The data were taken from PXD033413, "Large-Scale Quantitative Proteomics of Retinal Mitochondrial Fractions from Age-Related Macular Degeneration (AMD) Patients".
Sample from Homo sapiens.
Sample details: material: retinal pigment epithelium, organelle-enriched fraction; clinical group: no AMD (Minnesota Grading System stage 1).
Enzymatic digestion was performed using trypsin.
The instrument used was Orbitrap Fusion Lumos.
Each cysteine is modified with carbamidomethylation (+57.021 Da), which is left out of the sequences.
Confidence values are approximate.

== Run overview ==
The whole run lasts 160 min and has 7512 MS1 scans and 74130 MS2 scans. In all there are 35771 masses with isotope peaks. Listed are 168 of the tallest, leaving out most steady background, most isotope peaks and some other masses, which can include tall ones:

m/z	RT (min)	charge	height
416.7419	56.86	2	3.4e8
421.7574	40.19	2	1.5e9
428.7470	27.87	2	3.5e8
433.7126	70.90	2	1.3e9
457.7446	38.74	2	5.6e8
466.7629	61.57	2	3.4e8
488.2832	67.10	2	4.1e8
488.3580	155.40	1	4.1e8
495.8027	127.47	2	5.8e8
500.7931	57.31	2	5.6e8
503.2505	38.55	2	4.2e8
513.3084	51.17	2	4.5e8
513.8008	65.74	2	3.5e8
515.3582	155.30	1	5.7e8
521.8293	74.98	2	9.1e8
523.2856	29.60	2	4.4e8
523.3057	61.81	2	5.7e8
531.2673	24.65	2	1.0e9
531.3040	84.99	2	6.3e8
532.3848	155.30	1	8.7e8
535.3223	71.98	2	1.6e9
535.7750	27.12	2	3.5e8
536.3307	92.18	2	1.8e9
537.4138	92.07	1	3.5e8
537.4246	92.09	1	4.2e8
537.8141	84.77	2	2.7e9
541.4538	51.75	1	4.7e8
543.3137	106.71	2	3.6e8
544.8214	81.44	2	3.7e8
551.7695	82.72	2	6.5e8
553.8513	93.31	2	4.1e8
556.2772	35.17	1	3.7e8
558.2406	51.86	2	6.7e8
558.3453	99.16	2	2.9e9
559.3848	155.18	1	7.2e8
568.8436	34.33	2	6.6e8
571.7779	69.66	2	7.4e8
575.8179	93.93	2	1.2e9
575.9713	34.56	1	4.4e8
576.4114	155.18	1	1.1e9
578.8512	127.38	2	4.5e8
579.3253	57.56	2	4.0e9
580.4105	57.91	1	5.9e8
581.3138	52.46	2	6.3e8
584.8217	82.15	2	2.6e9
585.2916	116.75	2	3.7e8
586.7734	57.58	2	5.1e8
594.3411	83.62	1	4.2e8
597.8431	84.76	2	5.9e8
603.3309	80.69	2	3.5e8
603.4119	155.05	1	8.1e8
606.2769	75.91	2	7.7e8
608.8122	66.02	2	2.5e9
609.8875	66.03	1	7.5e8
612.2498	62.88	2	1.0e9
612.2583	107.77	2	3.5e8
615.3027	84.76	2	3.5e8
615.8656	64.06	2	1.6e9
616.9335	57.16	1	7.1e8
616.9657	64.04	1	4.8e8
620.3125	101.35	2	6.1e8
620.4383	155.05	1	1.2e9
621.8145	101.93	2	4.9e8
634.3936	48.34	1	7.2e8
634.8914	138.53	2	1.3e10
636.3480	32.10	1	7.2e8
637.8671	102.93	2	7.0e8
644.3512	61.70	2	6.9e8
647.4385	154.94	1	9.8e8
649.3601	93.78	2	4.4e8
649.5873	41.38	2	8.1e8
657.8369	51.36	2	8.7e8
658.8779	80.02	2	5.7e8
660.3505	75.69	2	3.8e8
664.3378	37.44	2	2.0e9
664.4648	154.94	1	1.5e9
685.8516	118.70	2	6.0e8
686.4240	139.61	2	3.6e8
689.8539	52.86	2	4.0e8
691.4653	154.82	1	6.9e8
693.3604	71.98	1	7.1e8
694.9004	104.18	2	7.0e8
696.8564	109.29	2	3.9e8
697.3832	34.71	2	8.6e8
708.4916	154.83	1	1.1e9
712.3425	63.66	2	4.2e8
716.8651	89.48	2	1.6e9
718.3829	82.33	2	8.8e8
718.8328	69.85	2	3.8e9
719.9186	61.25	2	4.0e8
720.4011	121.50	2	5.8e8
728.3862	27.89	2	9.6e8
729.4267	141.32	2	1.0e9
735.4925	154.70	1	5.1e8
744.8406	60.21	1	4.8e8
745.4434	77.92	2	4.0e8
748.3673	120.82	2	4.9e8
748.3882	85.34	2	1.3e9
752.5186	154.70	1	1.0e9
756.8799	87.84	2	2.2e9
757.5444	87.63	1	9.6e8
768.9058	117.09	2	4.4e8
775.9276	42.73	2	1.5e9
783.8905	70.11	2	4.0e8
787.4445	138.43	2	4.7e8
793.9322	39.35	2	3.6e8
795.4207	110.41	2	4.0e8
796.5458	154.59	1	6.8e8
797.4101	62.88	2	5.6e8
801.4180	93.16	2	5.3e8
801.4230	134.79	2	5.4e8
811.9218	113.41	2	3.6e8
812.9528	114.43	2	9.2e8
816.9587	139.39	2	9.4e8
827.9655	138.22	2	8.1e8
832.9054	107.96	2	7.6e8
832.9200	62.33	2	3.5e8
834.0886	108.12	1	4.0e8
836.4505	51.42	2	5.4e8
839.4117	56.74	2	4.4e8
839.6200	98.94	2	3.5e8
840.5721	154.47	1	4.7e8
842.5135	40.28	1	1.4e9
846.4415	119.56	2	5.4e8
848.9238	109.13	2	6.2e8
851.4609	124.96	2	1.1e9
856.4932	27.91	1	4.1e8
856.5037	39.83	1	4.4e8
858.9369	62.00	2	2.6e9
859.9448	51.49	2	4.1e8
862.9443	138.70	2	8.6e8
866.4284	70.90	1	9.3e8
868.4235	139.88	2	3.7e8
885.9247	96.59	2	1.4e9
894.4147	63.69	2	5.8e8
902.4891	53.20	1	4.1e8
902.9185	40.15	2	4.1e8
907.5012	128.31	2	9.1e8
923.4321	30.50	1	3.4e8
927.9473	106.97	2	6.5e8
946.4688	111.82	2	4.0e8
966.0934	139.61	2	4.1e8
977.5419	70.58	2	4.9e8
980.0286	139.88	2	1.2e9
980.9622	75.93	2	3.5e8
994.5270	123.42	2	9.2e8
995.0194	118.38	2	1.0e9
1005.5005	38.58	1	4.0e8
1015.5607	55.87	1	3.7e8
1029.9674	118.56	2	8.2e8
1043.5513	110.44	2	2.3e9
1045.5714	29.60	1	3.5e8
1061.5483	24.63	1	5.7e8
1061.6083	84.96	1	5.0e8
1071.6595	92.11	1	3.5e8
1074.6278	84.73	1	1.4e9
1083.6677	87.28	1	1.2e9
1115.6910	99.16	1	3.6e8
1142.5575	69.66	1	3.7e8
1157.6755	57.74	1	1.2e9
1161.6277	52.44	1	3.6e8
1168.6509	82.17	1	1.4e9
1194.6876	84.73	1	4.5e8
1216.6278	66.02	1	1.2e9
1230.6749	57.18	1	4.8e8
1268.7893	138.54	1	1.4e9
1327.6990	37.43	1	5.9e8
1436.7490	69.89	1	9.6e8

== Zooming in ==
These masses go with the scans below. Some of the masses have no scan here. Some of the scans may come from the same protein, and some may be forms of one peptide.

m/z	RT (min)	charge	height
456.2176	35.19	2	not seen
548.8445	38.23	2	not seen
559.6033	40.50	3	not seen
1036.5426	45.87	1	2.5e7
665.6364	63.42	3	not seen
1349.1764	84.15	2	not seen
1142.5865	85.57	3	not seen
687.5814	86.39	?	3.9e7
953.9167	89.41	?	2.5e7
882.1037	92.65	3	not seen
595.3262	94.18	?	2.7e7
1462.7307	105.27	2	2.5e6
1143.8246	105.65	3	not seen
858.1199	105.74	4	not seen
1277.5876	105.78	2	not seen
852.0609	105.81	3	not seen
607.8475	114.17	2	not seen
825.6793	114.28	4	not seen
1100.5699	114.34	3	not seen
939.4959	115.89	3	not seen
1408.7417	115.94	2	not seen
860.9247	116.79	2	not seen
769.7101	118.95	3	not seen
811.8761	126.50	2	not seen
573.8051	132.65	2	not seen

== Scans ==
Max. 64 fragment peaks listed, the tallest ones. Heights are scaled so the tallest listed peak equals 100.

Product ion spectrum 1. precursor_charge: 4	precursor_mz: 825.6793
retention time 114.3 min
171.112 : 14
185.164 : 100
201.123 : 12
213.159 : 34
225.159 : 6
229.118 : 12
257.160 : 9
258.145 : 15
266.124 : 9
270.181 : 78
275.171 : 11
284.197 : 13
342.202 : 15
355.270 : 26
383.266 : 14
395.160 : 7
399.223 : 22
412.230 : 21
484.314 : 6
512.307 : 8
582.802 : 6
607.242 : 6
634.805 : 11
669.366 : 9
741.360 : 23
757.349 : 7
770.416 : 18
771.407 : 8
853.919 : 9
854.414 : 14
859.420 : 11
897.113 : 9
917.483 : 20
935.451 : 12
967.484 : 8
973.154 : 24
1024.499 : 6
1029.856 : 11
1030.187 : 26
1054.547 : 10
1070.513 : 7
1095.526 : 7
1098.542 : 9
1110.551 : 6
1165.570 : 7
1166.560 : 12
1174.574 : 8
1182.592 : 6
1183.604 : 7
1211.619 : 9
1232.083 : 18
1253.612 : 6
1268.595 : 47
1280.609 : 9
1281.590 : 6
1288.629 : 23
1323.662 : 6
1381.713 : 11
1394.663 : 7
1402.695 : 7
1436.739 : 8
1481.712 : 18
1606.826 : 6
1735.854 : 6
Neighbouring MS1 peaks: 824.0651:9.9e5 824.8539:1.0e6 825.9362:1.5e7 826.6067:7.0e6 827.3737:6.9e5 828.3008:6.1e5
First choice: LVGILDILDEENRLPQPSDQHFTSAVHQK, 99%
Source protein: Unconventional myosin-VI (MYO6, Q9UM54)
Identified fragments: 275.171 [y2+ +QK], 412.230 [y3+ +H], 669.366 [y6+ +SAV], 770.416 [y7+ +T], 917.483 [y8+ +F], 1054.547 [y9+ +H], 1182.592 [y10+ +Q], 1481.712 [y13+ +PSD], 741.360 [y13++], 853.919 [y15++ +PQ], 1174.574 [y20++], 1232.083 [y21++ +D], 1288.629 [y22++ +L], 859.420 [y22+++], 897.113 [y23+++ +I], 1402.695 [y24++ +D], 935.451 [y24+++], 973.154 [y25+++ +L], 1029.856 [y27+++ +GI], 213.159 [b2+ +LV], 270.181 [b3+ +G], 383.266 [b4+ +I], 257.160 [y2-H2O+], 258.145 [y2-NH3+], 1165.570 [y10-NH3+], 582.802 [y10-H2O++], 1280.609 [y11-NH3+], 1183.604 [b21-NH3++], 185.164 [a2+], 355.270 [a4+], 171.112 [GI internal], 201.123 [LD-CO internal], 229.118 [LD internal], 266.124 [QH internal], 284.197 [GIL internal], 342.202 [ILD internal], 399.223 [GILD internal], 854.414 [y15++ M+1], 1030.187 [y27+++ M+1]

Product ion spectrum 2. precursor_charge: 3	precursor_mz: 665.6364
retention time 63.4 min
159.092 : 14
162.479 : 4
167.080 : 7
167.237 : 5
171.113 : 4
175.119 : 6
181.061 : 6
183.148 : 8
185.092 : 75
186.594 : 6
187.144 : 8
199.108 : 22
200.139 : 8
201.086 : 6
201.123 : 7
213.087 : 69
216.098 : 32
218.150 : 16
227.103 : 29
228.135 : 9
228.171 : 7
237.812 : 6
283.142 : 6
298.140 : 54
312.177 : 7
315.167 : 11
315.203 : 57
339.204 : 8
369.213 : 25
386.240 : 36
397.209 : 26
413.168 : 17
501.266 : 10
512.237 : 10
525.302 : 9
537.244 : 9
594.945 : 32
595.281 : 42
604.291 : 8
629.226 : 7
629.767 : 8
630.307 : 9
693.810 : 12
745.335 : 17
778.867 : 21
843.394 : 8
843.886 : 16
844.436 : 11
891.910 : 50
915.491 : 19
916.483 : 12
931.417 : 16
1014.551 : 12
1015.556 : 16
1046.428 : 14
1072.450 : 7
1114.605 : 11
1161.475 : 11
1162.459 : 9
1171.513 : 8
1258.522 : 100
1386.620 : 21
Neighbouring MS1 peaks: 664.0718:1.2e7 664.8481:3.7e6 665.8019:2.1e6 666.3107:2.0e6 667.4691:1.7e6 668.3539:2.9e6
First choice: PDPEAVKPDDWDEDAPAK, 99%
Source protein: Calnexin (CANX, P27824)
Identified fragments: 218.150 [y2+ +AK], 315.203 [y3+ +P], 386.240 [y4+ +A], 501.266 [y5+ +D], 630.307 [y6+ +E], 745.335 [y7+ +D], 931.417 [y8+ +W], 1046.428 [y9+ +D], 1161.475 [y10+ +D], 1258.522 [y11+ +P], 629.767 [y11++], 1386.620 [y12+ +K], 693.810 [y12++], 778.867 [y14++ +AV], 843.394 [y15++ +E], 891.910 [y16++ +P], 594.945 [y16+++], 213.087 [b2+ +PD], 200.139 [y2-H2O+], 201.123 [y2-NH3+], 369.213 [y4-NH3+], 185.092 [a2+], 171.113 [AV internal], 199.108 [PE-CO internal], 201.086 [EA internal], 227.103 [PE internal], 228.171 [VK internal], 298.140 [PEA internal], 397.209 [PEAV internal], 413.168 [DPEA internal], 525.302 [PEAVK internal], 159.092 [W immonium], 595.281 [y16+++ M+1]

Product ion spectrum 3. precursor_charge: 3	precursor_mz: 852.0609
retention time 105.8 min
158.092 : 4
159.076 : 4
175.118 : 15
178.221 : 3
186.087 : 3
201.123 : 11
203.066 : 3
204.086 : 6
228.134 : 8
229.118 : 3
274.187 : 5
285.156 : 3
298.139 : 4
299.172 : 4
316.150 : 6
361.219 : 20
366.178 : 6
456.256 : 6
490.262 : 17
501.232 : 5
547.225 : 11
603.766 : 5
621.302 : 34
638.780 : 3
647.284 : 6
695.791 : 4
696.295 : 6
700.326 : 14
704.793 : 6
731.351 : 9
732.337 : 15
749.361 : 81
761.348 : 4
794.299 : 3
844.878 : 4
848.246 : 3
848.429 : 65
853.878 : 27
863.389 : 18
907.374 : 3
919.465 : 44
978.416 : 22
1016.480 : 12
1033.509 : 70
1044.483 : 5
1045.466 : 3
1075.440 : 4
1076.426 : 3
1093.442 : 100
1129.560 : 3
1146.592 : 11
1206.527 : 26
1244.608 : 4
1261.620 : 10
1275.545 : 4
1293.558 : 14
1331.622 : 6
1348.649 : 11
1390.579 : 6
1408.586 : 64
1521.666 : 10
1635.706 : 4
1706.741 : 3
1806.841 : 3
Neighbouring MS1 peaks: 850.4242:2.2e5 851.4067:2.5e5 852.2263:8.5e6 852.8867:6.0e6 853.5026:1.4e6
First choice: DALRDEYDDLSDLNAVQMESVR, 99%
Source protein: Membrane-associated progesterone receptor component 2 (PGRMC2, O15173)
Identified fragments: 175.118 [y1+ +R], 274.187 [y2+ +V], 361.219 [y3+ +S], 490.262 [y4+ +E], 621.302 [y5+ +M], 749.361 [y6+ +Q], 848.429 [y7+ +V], 919.465 [y8+ +A], 1033.509 [y9+ +N], 1146.592 [y10+ +L], 1261.620 [y11+ +D], 1348.649 [y12+ +S], 456.256 [b4+], 700.326 [b6+ +DE], 863.389 [b7+ +Y], 978.416 [b8+ +D], 1093.442 [b9+ +D], 547.225 [b9++], 1206.527 [b10+ +L], 603.766 [b10++], 1293.558 [b11+ +S], 647.284 [b11++], 1408.586 [b12+ +D], 704.793 [b12++], 1521.666 [b13+ +L], 1635.706 [b14+ +N], 1706.741 [b15+ +A], 853.878 [b15++], 158.092 [y1-NH3+], 731.351 [y6-H2O+], 732.337 [y6-NH3+], 366.178 [y6-H2O++], 1016.480 [y9-NH3+], 1129.560 [y10-NH3+], 1331.622 [y12-NH3+], 1075.440 [b9-H2O+], 1076.426 [b9-NH3+], 1275.545 [b11-H2O+], 1390.579 [b12-H2O+], 695.791 [b12-H2O++], 844.878 [b15-H2O++], 159.076 [a2+], 186.087 [NA internal], 201.123 [LS internal], 203.066 [SD internal], 228.134 [LN internal], 229.118 [DL internal], 285.156 [NAV internal], 298.139 [DLS-H2O internal], 299.172 [LNA internal], 316.150 [DLS internal], 696.295 [b12-H2O++ M+1]

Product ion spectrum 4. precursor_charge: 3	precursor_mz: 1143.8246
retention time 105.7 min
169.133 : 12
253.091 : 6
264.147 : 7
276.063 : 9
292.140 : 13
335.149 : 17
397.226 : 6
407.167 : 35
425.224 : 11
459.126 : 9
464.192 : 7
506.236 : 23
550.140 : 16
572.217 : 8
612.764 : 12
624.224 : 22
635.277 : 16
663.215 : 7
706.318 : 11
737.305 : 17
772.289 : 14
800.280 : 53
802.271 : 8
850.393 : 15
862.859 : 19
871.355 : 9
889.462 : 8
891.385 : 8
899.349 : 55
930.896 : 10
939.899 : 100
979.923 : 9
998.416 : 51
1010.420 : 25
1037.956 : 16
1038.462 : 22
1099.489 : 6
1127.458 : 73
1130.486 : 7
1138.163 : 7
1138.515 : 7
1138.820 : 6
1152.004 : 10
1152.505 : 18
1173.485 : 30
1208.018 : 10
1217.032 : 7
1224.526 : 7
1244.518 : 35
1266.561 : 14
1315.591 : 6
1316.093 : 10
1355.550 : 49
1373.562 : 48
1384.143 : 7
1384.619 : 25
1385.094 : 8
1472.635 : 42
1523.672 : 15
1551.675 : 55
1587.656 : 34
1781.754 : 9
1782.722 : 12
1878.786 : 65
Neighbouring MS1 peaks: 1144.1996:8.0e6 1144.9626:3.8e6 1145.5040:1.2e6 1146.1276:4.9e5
First choice: DCNCLHVVEPMPVPGHDVEAYCLLCECR, 99%
Source protein: Proton-transporting V-type ATPase complex assembly regulator TMEM9 (TMEM9, Q9P0T7)
Identified fragments: 335.149 [y2+ +CR], 464.192 [y3+ +E], 624.224 [y4+ +C], 737.305 [y5+ +L], 850.393 [y6+ +L], 1010.420 [y7+ +C], 1173.485 [y8+ +Y], 1244.518 [y9+ +A], 1373.562 [y10+ +E], 1472.635 [y11+ +V], 1587.656 [y12+ +D], 862.859 [y13++ +H], 1781.754 [y14+ +G], 1878.786 [y15+ +P], 939.899 [y15++], 1037.956 [y17++ +PV], 1152.004 [y19++ +PM], 1315.591 [y22++ +VVE], 276.063 [b2+ +DC], 550.140 [b4+ +NC], 663.215 [b5+ +L], 800.280 [b6+ +H], 899.349 [b7+ +V], 998.416 [b8+ +V], 1127.458 [b9+ +E], 612.764 [b10++ +P], 1355.550 [b11+ +M], 1551.675 [b13+ +PV], 930.896 [y15-H2O++], 1208.018 [y20-NH3++], 772.289 [a6+], 871.355 [a7+], 1523.672 [a13+], 253.091 [HD internal], 292.140 [PGH internal], 407.167 [PGHD internal], 425.224 [PMPV internal], 506.236 [PGHDV internal], 635.277 [PGHDVE internal], 1038.462 [y17++ M+1], 1152.505 [y19++ M+1], 1316.093 [y22++ M+1]

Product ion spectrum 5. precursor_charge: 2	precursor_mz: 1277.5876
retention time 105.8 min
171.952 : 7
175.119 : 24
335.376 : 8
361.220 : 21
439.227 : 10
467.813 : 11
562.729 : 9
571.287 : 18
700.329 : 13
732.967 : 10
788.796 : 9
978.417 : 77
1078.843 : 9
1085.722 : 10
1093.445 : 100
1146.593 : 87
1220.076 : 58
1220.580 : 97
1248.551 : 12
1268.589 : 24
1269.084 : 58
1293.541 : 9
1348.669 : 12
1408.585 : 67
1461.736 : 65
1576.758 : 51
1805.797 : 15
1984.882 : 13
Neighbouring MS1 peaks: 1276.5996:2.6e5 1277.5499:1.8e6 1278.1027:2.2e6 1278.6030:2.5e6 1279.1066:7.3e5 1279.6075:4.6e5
The same neutral mass as scan 3, in a different charge state and at about the same time. The peaks in common include scan 3's b6+, b8+, b9+, b12+, y1+, y3+ and y10+.
First choice: DALRDEYDDLSDLNAVQMESVR, 99%
Source protein: Membrane-associated progesterone receptor component 2 (PGRMC2, O15173)
Identified fragments: 175.119 [y1+ +R], 361.220 [y3+ +SV], 1146.593 [y10+], 1461.736 [y13+ +LSD], 1576.758 [y14+ +D], 1220.076 [y21++], 571.287 [b5+], 700.329 [b6+ +E], 978.417 [b8+ +YD], 1093.445 [b9+ +D], 1408.585 [b12+ +LSD], 439.227 [b4-NH3+], 1268.589 [parent-H2O++], 1269.084 [parent-NH3++], 1220.580 [y21++ M+1]

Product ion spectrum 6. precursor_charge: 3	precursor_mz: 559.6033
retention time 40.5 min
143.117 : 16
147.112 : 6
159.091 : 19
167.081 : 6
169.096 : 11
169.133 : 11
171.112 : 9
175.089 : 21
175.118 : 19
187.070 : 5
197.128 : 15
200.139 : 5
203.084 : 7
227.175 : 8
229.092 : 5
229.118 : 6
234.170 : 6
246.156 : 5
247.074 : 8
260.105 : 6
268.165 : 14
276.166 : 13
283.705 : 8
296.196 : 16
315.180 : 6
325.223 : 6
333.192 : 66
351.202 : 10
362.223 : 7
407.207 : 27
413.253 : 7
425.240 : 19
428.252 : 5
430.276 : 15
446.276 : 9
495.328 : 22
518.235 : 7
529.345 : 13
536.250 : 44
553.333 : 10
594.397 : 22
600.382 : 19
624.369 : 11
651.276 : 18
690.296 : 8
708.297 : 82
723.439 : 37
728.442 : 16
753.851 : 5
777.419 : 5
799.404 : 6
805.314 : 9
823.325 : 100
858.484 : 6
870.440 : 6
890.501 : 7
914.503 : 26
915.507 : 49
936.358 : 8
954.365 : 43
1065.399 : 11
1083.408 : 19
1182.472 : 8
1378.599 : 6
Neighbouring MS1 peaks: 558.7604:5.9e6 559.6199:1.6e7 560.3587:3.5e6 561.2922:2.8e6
First choice: VAKPVVEMDGDEMTR, 99%
Source protein: Isocitrate dehydrogenase [NADP], mitochondrial (IDH2, P48735)
Identified fragments: 175.118 [y1+ +R], 276.166 [y2+ +T], 407.207 [y3+ +M], 536.250 [y4+ +E], 651.276 [y5+ +D], 708.297 [y6+ +G], 823.325 [y7+ +D], 954.365 [y8+ +M], 1083.408 [y9+ +E], 1182.472 [y10+ +V], 1378.599 [y12+ +PV], 753.851 [y13++ +K], 171.112 [b2+ +VA], 495.328 [b5+ +KPV], 594.397 [b6+ +V], 723.439 [b7+ +E], 362.223 [b7++], 518.235 [y4-H2O+], 805.314 [y7-H2O+], 936.358 [y8-H2O+], 1065.399 [y9-H2O+], 143.117 [a2+], 169.133 [PV-CO internal], 197.128 [PV internal], 200.139 [AK internal], 229.118 [VE internal], 247.074 [MD internal], 296.196 [PVV internal], 325.223 [KPV internal], 425.240 [PVVE internal]

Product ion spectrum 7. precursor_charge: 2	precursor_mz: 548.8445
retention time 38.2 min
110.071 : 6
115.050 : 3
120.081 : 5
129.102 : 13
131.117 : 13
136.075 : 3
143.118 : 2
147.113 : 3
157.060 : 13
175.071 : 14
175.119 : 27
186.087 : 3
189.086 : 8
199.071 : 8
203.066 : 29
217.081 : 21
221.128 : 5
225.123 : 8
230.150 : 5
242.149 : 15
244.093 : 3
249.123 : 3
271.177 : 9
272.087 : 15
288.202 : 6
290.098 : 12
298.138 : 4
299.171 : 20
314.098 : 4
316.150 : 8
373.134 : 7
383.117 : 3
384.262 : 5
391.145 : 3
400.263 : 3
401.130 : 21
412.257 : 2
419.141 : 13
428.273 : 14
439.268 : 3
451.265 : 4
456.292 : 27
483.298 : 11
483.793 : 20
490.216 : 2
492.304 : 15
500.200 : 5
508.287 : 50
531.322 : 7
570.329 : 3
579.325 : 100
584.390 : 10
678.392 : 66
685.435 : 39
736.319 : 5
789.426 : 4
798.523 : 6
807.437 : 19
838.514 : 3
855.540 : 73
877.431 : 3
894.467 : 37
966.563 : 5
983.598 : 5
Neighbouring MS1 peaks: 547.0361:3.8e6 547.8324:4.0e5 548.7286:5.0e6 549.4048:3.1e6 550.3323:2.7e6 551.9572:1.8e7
First choice: LQGLPTALKR, 70%
Identified fragments: 175.119 [y1+ +R], 685.435 [y6+], 798.523 [y7+ +L], 855.540 [y8+ +G], 428.273 [y8++], 983.598 [y9+ +Q], 492.304 [y9++], 242.149 [b2+ +LQ], 299.171 [b3+ +G], 412.257 [b4+ +L], 838.514 [y8-NH3+], 966.563 [y9-NH3+], 483.298 [y9-H2O++], 483.793 [y9-NH3++], 225.123 [b2-NH3+], 271.177 [a3+], 384.262 [a4+]
Likely also present: SDSEVAGYIR/2 at m/z 548.77, with 203.066 [b2+], 288.202 [y2+], 290.098 [b3+], 419.141 [b4+], 451.265 [y3+], 508.287 [y4+], 579.325 [y5+], 678.392 [y6+], 807.437 [y7+], 894.467 [y8+]

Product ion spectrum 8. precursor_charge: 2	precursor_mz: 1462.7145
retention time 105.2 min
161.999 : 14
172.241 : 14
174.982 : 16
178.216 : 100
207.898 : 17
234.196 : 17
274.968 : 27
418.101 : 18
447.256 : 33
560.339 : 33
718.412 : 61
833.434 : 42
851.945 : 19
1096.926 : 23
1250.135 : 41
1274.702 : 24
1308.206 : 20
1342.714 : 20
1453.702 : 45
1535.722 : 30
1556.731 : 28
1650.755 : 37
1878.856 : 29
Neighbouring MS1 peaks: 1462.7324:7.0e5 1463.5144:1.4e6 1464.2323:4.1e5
First choice: YFDLGLPNRDQTDDQVTIDSALATQK, 90%
Source protein: Isocitrate dehydrogenase [NADP], mitochondrial (IDH2, P48735)
Identified fragments: 447.256 [y4+], 560.339 [y5+ +L], 718.412 [y7+ +SA], 833.434 [y8+ +D], 1274.702 [y12+], 1250.135 [y23++], 1535.722 [b13+], 1650.755 [b14+ +D], 1453.702 [parent-H2O++]

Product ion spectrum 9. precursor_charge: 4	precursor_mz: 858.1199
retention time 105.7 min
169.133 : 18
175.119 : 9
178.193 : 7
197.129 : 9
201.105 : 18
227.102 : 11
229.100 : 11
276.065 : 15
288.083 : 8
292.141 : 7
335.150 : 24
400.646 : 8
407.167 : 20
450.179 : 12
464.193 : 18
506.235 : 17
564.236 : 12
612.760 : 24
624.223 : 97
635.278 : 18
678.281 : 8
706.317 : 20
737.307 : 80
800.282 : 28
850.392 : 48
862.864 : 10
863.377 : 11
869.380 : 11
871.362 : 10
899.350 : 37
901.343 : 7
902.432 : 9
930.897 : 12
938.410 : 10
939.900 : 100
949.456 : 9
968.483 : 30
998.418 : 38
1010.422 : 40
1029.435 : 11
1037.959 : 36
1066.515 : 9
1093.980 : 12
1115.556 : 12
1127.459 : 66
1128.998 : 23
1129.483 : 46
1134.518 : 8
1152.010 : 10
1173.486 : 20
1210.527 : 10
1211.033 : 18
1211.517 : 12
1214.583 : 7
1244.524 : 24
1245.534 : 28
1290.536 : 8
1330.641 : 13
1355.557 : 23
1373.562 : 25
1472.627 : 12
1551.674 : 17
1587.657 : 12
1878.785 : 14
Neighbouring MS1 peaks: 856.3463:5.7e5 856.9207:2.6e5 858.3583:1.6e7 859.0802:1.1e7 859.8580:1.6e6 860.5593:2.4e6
The same neutral mass as scan 4, in a different charge state and at about the same time. Shared peaks include that scan's y10+, y11+, y12+, y13++, y15+, y15++, y17++ and y19++.
First choice: DCNCLHVVEPMPVPGHDVEAYCLLCECR, 99%
Source protein: Proton-transporting V-type ATPase complex assembly regulator TMEM9 (TMEM9, Q9P0T7)
Identified fragments: 175.119 [y1+ +R], 335.150 [y2+ +C], 464.193 [y3+ +E], 624.223 [y4+ +C], 737.307 [y5+ +L], 850.392 [y6+ +L], 1010.422 [y7+ +C], 1173.486 [y8+ +Y], 1244.524 [y9+ +A], 1373.562 [y10+ +E], 1472.627 [y11+ +V], 1587.657 [y12+ +D], 862.864 [y13++ +H], 1878.785 [y15+ +PG], 939.900 [y15++], 1037.959 [y17++ +PV], 1152.010 [y19++ +PM], 276.065 [b2+ +DC], 800.282 [b6+], 400.646 [b6++], 899.350 [b7+ +V], 450.179 [b7++], 998.418 [b8+ +V], 1127.459 [b9+ +E], 564.236 [b9++], 612.760 [b10++ +P], 1355.557 [b11+ +M], 678.281 [b11++], 1551.674 [b13+ +PV], 1128.998 [b20++], 1210.527 [b21++ +Y], 1290.536 [b22++ +C], 930.897 [y15-H2O++], 169.133 [PV-CO internal], 197.129 [PV internal], 201.105 [PM-CO internal], 227.102 [EP internal], 229.100 [PM internal], 292.141 [PGH internal], 407.167 [PGHD internal], 506.235 [PGHDV internal], 635.278 [PGHDVE internal], 1211.033 [b21++ M+1], 1245.534 [y9+ M+1]

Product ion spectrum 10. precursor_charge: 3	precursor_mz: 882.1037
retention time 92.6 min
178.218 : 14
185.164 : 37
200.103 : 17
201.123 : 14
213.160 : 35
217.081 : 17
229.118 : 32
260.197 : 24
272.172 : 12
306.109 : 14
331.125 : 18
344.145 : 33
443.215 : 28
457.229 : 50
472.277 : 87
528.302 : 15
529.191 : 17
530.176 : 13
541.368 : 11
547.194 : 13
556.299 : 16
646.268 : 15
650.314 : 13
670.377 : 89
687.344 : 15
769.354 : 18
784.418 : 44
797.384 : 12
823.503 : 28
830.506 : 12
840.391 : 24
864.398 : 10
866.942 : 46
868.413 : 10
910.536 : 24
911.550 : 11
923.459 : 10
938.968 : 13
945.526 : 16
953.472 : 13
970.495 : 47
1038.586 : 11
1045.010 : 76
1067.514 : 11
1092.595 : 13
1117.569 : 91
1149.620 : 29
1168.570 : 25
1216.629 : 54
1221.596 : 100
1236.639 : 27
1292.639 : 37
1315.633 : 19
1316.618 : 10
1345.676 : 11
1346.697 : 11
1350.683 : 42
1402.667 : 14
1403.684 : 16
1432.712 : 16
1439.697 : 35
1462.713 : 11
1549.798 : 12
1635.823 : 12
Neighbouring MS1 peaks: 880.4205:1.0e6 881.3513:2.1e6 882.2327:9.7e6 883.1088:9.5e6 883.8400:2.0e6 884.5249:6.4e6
First choice: LDLDVPDSGPPVFAPSNHVSEAQPR, 99%
Source protein: Pleckstrin homology domain-containing family O member 2 (PLEKHO2, Q8TD55)
Identified fragments: 272.172 [y2+ +PR], 687.344 [y6+], 1221.596 [y11+], 1292.639 [y12+ +A], 1439.697 [y13+ +F], 1635.823 [y15+ +PV], 866.942 [y16++ +P], 938.968 [y18++ +SG], 1045.010 [y20++ +PD], 229.118 [b2+ +LD], 457.229 [b4+ +LD], 556.299 [b5+ +V], 201.123 [a2+], 528.302 [a5+], 344.145 [DLD internal], 443.215 [DLDV internal]
Likely also present: TASTSFTNIAYDLCAK/2 at m/z 881.92, with 769.354 [y6+], 840.391 [y7+], 953.472 [y8+], 1067.514 [y9+], 1168.570 [y10+], 1315.633 [y11+], 1402.667 [y12+]

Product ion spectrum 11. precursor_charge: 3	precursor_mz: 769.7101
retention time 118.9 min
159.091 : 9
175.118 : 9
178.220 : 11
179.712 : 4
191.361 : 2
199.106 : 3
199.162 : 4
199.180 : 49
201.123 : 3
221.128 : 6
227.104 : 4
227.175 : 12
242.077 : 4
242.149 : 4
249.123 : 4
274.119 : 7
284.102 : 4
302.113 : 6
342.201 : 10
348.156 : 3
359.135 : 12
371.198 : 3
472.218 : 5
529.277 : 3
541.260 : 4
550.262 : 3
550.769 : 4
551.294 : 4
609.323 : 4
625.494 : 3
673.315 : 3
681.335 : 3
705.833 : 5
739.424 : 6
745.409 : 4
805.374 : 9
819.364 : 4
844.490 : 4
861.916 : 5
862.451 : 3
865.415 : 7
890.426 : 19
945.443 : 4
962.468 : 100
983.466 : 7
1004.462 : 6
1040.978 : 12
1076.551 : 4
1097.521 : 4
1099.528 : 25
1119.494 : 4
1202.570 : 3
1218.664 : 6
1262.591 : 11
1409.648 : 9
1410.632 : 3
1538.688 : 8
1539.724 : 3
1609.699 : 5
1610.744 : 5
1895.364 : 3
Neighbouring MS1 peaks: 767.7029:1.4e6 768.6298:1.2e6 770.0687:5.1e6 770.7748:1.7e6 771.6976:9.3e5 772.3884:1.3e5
First choice: LIDWGLAEFYHPGQEYNVR, 99%
Source protein: Casein kinase II subunit alpha (CSNK2A1, P68400) (or a close relative)
Identified fragments: 175.118 [y1+ +R], 551.294 [y4+ +YNV], 865.415 [y7+ +GQE], 962.468 [y8+ +P], 1099.528 [y9+ +H], 550.262 [y9++], 1262.591 [y10+ +Y], 1409.648 [y11+ +F], 1538.688 [y12+ +E], 805.374 [y13++ +A], 861.916 [y14++ +L], 890.426 [y15++ +G], 983.466 [y16++ +W], 1040.978 [y17++ +D], 1097.521 [y18++ +I], 227.175 [b2+ +LI], 342.201 [b3+ +D], 945.443 [y8-NH3+], 541.260 [y9-H2O++], 199.180 [a2+], 242.149 [GLA internal], 274.119 [DW-CO internal], 302.113 [DW internal], 348.156 [AEF internal], 359.135 [DWG internal], 472.218 [IDWG internal], 159.091 [W immonium], 550.769 [y9++ M+1]

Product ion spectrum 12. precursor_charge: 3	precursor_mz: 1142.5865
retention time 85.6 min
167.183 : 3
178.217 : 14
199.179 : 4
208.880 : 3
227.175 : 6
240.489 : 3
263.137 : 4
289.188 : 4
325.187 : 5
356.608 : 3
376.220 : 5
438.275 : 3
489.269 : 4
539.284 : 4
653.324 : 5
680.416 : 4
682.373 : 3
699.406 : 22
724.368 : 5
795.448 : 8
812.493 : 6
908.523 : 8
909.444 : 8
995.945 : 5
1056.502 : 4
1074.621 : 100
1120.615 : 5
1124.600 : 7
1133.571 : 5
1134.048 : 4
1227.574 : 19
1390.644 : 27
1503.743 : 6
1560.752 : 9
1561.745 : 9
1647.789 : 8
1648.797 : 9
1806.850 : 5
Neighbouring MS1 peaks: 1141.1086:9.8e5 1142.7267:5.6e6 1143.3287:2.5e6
First choice: KPTM(+15.99)YPEWKSTFDAHIYEGRVIQIVLMR picked at isotope +1, 40%; else KPTMYPEW(+15.99)KSTFDAHIYEGRVIQIVLMR picked at isotope +1, 5%; else KP(+15.99)TMYPEWKSTFDAHIYEGRVIQIVLMR picked at isotope +1, 5%
The fragments leave the site open.
Source protein: Protein kinase C delta type (PRKCD, Q05655), if the peptide is right
Identified fragments (top candidate): 1124.600 [y19++], 1056.502 [b17++], 1227.574 [b20++ +EGR], 1503.743 [b25++]

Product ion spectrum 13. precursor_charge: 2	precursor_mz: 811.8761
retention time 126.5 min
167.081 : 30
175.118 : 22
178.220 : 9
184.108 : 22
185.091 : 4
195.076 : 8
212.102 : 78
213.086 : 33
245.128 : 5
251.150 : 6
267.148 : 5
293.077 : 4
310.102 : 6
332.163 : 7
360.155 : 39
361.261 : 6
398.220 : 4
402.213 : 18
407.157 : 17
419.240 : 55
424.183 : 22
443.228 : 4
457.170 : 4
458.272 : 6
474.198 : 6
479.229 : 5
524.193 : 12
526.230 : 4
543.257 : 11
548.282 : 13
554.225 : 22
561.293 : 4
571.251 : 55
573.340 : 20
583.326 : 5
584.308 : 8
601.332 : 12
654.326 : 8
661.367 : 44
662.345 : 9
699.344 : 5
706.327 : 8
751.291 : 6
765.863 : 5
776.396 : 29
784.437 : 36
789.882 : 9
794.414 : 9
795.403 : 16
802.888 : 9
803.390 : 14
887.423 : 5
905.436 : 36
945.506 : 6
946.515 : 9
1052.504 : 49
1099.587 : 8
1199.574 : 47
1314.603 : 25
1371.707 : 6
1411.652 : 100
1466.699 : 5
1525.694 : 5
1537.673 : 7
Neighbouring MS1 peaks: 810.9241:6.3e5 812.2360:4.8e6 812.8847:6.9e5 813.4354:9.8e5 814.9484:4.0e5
First choice: PNPDFFEDLEPFR, 99%
Source protein: Calnexin (CANX, P27824)
Identified fragments: 175.118 [y1+ +R], 419.240 [y3+ +PF], 548.282 [y4+ +E], 661.367 [y5+ +L], 776.396 [y6+ +D], 905.436 [y7+ +E], 1052.504 [y8+ +F], 1199.574 [y9+ +F], 1314.603 [y10+ +D], 1411.652 [y11+ +P], 706.327 [y11++], 1525.694 [y12+ +N], 212.102 [b2+ +PN], 424.183 [b4+ +PD], 571.251 [b5+ +F], 402.213 [y3-NH3+], 887.423 [y7-H2O+], 195.076 [b2-NH3+], 407.157 [b4-NH3+], 554.225 [b5-NH3+], 184.108 [a2+], 543.257 [a5+], 185.091 [PD-CO internal], 213.086 [PD internal], 245.128 [PF internal], 360.155 [PDF internal], 474.198 [NPDF internal], 751.291 [PDFFED internal]

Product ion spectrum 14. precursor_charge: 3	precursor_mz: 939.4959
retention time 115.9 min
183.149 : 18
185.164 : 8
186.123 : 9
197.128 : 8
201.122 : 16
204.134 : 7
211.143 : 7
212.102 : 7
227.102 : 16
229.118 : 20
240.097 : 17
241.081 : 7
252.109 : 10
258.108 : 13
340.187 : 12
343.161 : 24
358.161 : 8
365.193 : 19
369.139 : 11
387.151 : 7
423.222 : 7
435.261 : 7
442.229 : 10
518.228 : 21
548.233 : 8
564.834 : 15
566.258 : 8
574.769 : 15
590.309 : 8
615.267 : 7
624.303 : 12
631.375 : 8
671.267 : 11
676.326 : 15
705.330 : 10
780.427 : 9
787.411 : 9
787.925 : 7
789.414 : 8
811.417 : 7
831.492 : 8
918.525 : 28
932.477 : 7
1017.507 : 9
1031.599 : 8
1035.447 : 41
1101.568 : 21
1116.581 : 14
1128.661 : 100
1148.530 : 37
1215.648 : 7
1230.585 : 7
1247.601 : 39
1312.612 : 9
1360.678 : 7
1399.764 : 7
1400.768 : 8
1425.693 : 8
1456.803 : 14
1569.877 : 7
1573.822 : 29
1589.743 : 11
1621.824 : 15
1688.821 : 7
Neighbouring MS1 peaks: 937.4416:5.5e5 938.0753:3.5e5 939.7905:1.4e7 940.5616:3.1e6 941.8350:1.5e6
First choice: NHLPQDSQDLVLGGDVPISSIQATIAK, 99%
Source protein: Tyrosine-protein phosphatase non-receptor type 23 (PTPN23, Q9H3S7)
Identified fragments: 631.375 [y6+], 831.492 [y8+ +SI], 918.525 [y9+ +S], 1031.599 [y10+ +I], 1128.661 [y11+ +P], 564.834 [y11++], 1456.803 [y15+], 1569.877 [y16+ +L], 252.109 [b2+ +NH], 365.193 [b3+ +L], 590.309 [b5+ +PQ], 705.330 [b6+ +D], 1035.447 [b9+ +SQD], 518.228 [b9++], 1148.530 [b10+ +L], 574.769 [b10++], 1247.601 [b11+ +V], 624.303 [b11++], 1360.678 [b12+ +L], 1589.743 [b15+ +GGD], 1688.821 [b16+ +V], 201.122 [y2-NH3+], 566.258 [b10-NH3++], 183.149 [LP-CO internal], 197.128 [VP internal], 211.143 [LP internal], 229.118 [DL internal], 343.161 [LGGD internal]

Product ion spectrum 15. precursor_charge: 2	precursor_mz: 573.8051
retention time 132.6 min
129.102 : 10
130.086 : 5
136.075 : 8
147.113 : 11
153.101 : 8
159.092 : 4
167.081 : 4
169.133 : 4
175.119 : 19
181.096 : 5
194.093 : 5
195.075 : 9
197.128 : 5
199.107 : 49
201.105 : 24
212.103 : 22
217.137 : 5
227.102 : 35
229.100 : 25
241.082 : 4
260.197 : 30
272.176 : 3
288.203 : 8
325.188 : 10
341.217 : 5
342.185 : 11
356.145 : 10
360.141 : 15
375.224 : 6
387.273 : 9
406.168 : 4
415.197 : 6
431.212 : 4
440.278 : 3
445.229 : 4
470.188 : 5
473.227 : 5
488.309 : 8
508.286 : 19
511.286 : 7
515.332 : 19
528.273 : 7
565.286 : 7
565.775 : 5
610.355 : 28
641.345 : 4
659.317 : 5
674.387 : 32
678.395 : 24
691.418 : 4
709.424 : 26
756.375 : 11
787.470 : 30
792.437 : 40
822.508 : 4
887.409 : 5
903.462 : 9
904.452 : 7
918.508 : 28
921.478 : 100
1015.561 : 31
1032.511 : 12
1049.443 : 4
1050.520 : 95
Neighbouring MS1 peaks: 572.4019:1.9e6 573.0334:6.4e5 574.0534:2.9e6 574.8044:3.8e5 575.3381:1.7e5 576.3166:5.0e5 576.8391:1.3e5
First choice: MPMIWLDLK, 99%
Source protein: Tyrosine-protein phosphatase non-receptor type 23 (PTPN23, Q9H3S7)
Identified fragments: 147.113 [y1+ +K], 260.197 [y2+ +L], 375.224 [y3+ +D], 488.309 [y4+ +L], 674.387 [y5+ +W], 787.470 [y6+ +I], 918.508 [y7+ +M], 1015.561 [y8+ +P], 508.286 [y8++], 229.100 [b2+ +MP], 360.141 [b3+ +M], 473.227 [b4+ +I], 887.409 [b7+ +WLD], 129.102 [y1-H2O+], 130.086 [y1-NH3+], 201.105 [a2+], 445.229 [a4+], 565.286 [parent-NH3++], 342.185 [PMI internal], 415.197 [WLD internal], 431.212 [MIW internal], 641.345 [PMIWL internal], 756.375 [PMIWLD internal], 159.092 [W immonium]

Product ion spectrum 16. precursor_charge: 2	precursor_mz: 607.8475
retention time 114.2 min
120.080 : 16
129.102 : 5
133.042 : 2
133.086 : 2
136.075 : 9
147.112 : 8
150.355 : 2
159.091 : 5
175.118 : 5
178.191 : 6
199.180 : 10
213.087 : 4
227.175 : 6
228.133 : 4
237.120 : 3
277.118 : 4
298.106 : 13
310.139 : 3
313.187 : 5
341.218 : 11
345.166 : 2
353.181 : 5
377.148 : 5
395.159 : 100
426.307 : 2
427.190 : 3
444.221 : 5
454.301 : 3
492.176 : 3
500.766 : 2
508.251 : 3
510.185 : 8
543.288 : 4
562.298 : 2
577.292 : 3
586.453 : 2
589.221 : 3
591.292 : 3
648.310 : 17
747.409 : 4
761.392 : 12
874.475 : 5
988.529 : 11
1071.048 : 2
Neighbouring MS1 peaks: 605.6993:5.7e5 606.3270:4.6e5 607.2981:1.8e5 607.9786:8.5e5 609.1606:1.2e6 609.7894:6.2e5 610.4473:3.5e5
First choice: IINLLGFPGDR, 99%
Source protein: Tetratricopeptide repeat protein 39C (TTC39C, Q8N584)
Identified fragments: 175.118 [y1+ +R], 444.221 [y4+ +PGD], 591.292 [y5+ +F], 648.310 [y6+ +G], 761.392 [y7+ +L], 874.475 [y8+ +L], 988.529 [y9+ +N], 227.175 [b2+ +II], 341.218 [b3+ +N], 454.301 [b4+ +L], 427.190 [y4-NH3+], 199.180 [a2+], 426.307 [a4+], 120.080 [F immonium]

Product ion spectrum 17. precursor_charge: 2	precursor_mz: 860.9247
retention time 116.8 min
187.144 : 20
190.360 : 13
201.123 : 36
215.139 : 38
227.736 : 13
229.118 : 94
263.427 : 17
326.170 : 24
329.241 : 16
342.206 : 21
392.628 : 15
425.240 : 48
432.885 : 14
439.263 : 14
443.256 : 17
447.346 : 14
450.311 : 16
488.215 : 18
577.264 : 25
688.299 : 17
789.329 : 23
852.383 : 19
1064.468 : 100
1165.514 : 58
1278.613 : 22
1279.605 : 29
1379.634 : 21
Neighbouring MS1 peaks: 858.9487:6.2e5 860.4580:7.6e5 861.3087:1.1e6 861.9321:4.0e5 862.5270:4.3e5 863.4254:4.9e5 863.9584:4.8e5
First choice: VELTITPDFQWDEK, 99%
Source protein: U5 small nuclear ribonucleoprotein 200 kDa helicase (SNRNP200, O75643)
Identified fragments: 577.264 [y4+], 852.383 [y6+ +FQ], 1064.468 [y8+ +PD], 1165.514 [y9+ +T], 1278.613 [y10+ +I], 1379.634 [y11+ +T], 229.118 [b2+ +VE], 342.206 [b3+ +L], 443.256 [b4+ +T], 688.299 [y5-NH3+], 425.240 [b4-H2O+], 201.123 [a2+], 187.144 [LT-CO internal], 215.139 [LT internal], 488.215 [PDFQ internal], 1279.605 [y10+ M+1]

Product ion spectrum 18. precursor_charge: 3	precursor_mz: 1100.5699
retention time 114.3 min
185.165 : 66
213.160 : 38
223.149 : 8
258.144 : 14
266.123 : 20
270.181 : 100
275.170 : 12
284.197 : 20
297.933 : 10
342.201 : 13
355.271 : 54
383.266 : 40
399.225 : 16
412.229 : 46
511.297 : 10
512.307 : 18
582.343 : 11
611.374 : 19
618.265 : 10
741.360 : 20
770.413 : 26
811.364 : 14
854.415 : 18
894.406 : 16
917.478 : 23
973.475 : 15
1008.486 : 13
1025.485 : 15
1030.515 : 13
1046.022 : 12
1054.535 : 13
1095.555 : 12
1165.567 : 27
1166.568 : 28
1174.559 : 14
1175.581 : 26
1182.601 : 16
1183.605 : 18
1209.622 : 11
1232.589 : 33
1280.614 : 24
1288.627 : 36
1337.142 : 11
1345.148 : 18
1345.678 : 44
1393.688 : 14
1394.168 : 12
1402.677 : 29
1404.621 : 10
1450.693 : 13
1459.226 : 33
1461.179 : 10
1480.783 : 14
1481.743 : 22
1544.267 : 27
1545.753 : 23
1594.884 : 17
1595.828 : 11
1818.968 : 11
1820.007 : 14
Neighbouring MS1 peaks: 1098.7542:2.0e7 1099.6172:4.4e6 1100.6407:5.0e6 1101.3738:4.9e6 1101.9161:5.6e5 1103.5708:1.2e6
The same neutral mass as scan 1, in a different charge state and at about the same time. Shared peaks include that scan's y7+, y8+, y9+, y10+, y13++, y20++, y22++ and y24++.
First choice: LVGILDILDEENRLPQPSDQHFTSAVHQK, 99%
Source protein: Unconventional myosin-VI (MYO6, Q9UM54)
Identified fragments: 275.170 [y2+ +QK], 412.229 [y3+ +H], 511.297 [y4+ +V], 582.343 [y5+ +A], 770.413 [y7+ +TS], 917.478 [y8+ +F], 1054.535 [y9+ +H], 1182.601 [y10+ +Q], 741.360 [y13++ +PSD], 1174.559 [y20++], 1288.627 [y22++ +LD], 1345.148 [y23++ +I], 1402.677 [y24++ +D], 1459.226 [y25++ +L], 1544.267 [y27++ +GI], 213.160 [b2+ +LV], 270.181 [b3+ +G], 383.266 [b4+ +I], 611.374 [b6+ +LD], 1480.783 [b13+], 1818.968 [b16+ +LPQ], 258.144 [y2-NH3+], 1165.567 [y10-NH3+], 1280.614 [y11-NH3+], 1393.688 [y24-H2O++], 1394.168 [y24-NH3++], 1450.693 [y25-NH3++], 1183.605 [b21-NH3++], 185.165 [a2+], 355.271 [a4+], 266.123 [QH internal], 284.197 [GIL internal], 342.201 [ILD internal], 399.225 [GILD internal], 1166.568 [y10-NH3+ M+1]

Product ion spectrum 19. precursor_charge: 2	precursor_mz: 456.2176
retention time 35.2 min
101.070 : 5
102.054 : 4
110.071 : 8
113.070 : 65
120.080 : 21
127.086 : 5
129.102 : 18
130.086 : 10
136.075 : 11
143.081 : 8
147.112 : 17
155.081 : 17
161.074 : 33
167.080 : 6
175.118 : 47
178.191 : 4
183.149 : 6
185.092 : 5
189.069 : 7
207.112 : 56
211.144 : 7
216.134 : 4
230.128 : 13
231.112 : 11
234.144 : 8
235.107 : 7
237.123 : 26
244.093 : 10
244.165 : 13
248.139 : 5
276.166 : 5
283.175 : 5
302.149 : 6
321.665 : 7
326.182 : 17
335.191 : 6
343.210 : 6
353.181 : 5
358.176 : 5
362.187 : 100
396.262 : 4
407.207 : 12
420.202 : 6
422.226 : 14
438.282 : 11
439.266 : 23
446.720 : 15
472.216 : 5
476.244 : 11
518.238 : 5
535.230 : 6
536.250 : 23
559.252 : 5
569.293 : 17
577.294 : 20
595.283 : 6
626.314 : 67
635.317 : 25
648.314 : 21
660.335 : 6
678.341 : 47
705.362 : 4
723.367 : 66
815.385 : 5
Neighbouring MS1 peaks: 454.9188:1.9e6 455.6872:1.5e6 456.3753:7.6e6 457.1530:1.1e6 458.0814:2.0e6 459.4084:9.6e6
First choice: GMPGFSTSK, 99%
Source protein: Isovaleryl-CoA dehydrogenase, mitochondrial (IVD, P26440)
Identified fragments: 147.112 [y1+ +K], 234.144 [y2+ +S], 335.191 [y3+ +T], 422.226 [y4+ +S], 569.293 [y5+ +F], 626.314 [y6+ +G], 723.367 [y7+ +P], 362.187 [y7++], 189.069 [b2+ +GM], 129.102 [y1-H2O+], 130.086 [y1-NH3+], 216.134 [y2-H2O+], 705.362 [y7-H2O+], 353.181 [y7-H2O++], 161.074 [a2+], 302.149 [PGF internal], 120.080 [F immonium]

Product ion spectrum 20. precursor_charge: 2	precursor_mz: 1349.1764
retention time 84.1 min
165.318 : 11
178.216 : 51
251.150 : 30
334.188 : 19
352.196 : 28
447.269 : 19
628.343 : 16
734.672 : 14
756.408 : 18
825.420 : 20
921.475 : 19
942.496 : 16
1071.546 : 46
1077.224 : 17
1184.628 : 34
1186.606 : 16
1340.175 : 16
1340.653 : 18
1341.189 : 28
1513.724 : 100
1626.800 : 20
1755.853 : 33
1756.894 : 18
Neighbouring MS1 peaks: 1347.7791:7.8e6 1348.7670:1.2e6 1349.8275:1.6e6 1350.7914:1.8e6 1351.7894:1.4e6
First choice: LHTIYQSVELPETHQMLLQTCR, 90%
Source protein: Short-chain specific acyl-CoA dehydrogenase, mitochondrial (ACADS, P16219)
Identified fragments: 921.475 [y7+], 1513.724 [y12+], 1626.800 [y13+ +L], 1755.853 [y14+ +E], 251.150 [b2+ +LH], 352.196 [b3+ +T], 628.343 [b5+ +IY], 756.408 [b6+ +Q], 942.496 [b8+ +SV], 1071.546 [b9+ +E], 1184.628 [b10+ +L], 334.188 [b3-H2O+], 447.269 [b4-H2O+], 825.420 [b7-H2O+], 1340.175 [parent-H2O++], 1340.653 [parent-NH3++]

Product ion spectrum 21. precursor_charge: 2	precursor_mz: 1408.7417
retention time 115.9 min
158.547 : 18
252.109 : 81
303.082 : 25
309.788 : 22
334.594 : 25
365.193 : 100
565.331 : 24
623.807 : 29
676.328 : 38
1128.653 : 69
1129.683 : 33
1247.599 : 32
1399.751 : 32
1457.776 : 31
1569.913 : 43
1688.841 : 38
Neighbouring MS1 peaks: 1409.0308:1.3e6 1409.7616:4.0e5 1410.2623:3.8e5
Same neutral mass as scan 14, in a different charge state and at about the same time. Shared peaks include scan 14's b2+, b3+, b11+, b16+ and y11+.
First choice: NHLPQDSQDLVLGGDVPISSIQATIAK, 60%
Source protein: Tyrosine-protein phosphatase non-receptor type 23 (PTPN23, Q9H3S7), if the peptide is right
Identified fragments: 1128.653 [y11+], 1569.913 [y16+], 252.109 [b2+ +NH], 365.193 [b3+ +L], 1247.599 [b11+], 1688.841 [b16+], 1399.751 [parent-H2O++]

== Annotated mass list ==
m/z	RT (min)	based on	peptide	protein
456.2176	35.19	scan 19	GMPGFSTSK	IVD
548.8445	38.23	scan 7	LQGLPTALKR (uncertain)	-
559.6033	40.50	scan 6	VAKPVVEMDGDEMTR	IDH2
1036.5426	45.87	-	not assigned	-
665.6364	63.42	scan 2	PDPEAVKPDDWDEDAPAK	CANX
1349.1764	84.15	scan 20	LHTIYQSVELPETHQMLLQTCR	ACADS
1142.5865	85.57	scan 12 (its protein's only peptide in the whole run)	KPTM(+15.99)YPEWKSTFDAHIYEGRVIQIVLMR picked at isotope +1 (only a guess)	PRKCD, if the peptide is right (rests on one peptide)
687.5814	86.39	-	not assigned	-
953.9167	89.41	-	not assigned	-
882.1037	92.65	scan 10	LDLDVPDSGPPVFAPSNHVSEAQPR	PLEKHO2
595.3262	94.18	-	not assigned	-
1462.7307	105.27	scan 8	YFDLGLPNRDQTDDQVTIDSALATQK	IDH2
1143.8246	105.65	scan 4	DCNCLHVVEPMPVPGHDVEAYCLLCECR	TMEM9
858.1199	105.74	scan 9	DCNCLHVVEPMPVPGHDVEAYCLLCECR	TMEM9
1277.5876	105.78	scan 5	DALRDEYDDLSDLNAVQMESVR	PGRMC2
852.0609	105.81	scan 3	DALRDEYDDLSDLNAVQMESVR	PGRMC2
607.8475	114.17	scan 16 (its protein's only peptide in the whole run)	IINLLGFPGDR	TTC39C (rests on one peptide)
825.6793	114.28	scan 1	LVGILDILDEENRLPQPSDQHFTSAVHQK	MYO6
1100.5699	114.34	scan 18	LVGILDILDEENRLPQPSDQHFTSAVHQK	MYO6
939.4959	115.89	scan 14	NHLPQDSQDLVLGGDVPISSIQATIAK	PTPN23
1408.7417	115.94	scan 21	NHLPQDSQDLVLGGDVPISSIQATIAK (uncertain)	PTPN23, if the peptide is right
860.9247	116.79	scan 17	VELTITPDFQWDEK	SNRNP200
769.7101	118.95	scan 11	LIDWGLAEFYHPGQEYNVR	CSNK2A1 (or a close relative)
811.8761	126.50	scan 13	PNPDFFEDLEPFR	CANX
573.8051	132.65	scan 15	MPMIWLDLK	PTPN23

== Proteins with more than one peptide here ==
- Scans 2 and 13: 2 peptides of Calnexin (CANX, P27824). These scans cover residues 294-311 and 403-415 of its 592 residues.
- Scans 6 and 8: 2 peptides of Isocitrate dehydrogenase [NADP], mitochondrial (IDH2, P48735). These scans cover residues 46-60 and 81-106 of its 452 residues.
- Scans 14 and 15: 2 peptides of Tyrosine-protein phosphatase non-receptor type 23 (PTPN23, Q9H3S7). These scans cover residues 7-15 and 1478-1504 of its 1636 residues. Scan 21 may belong here too.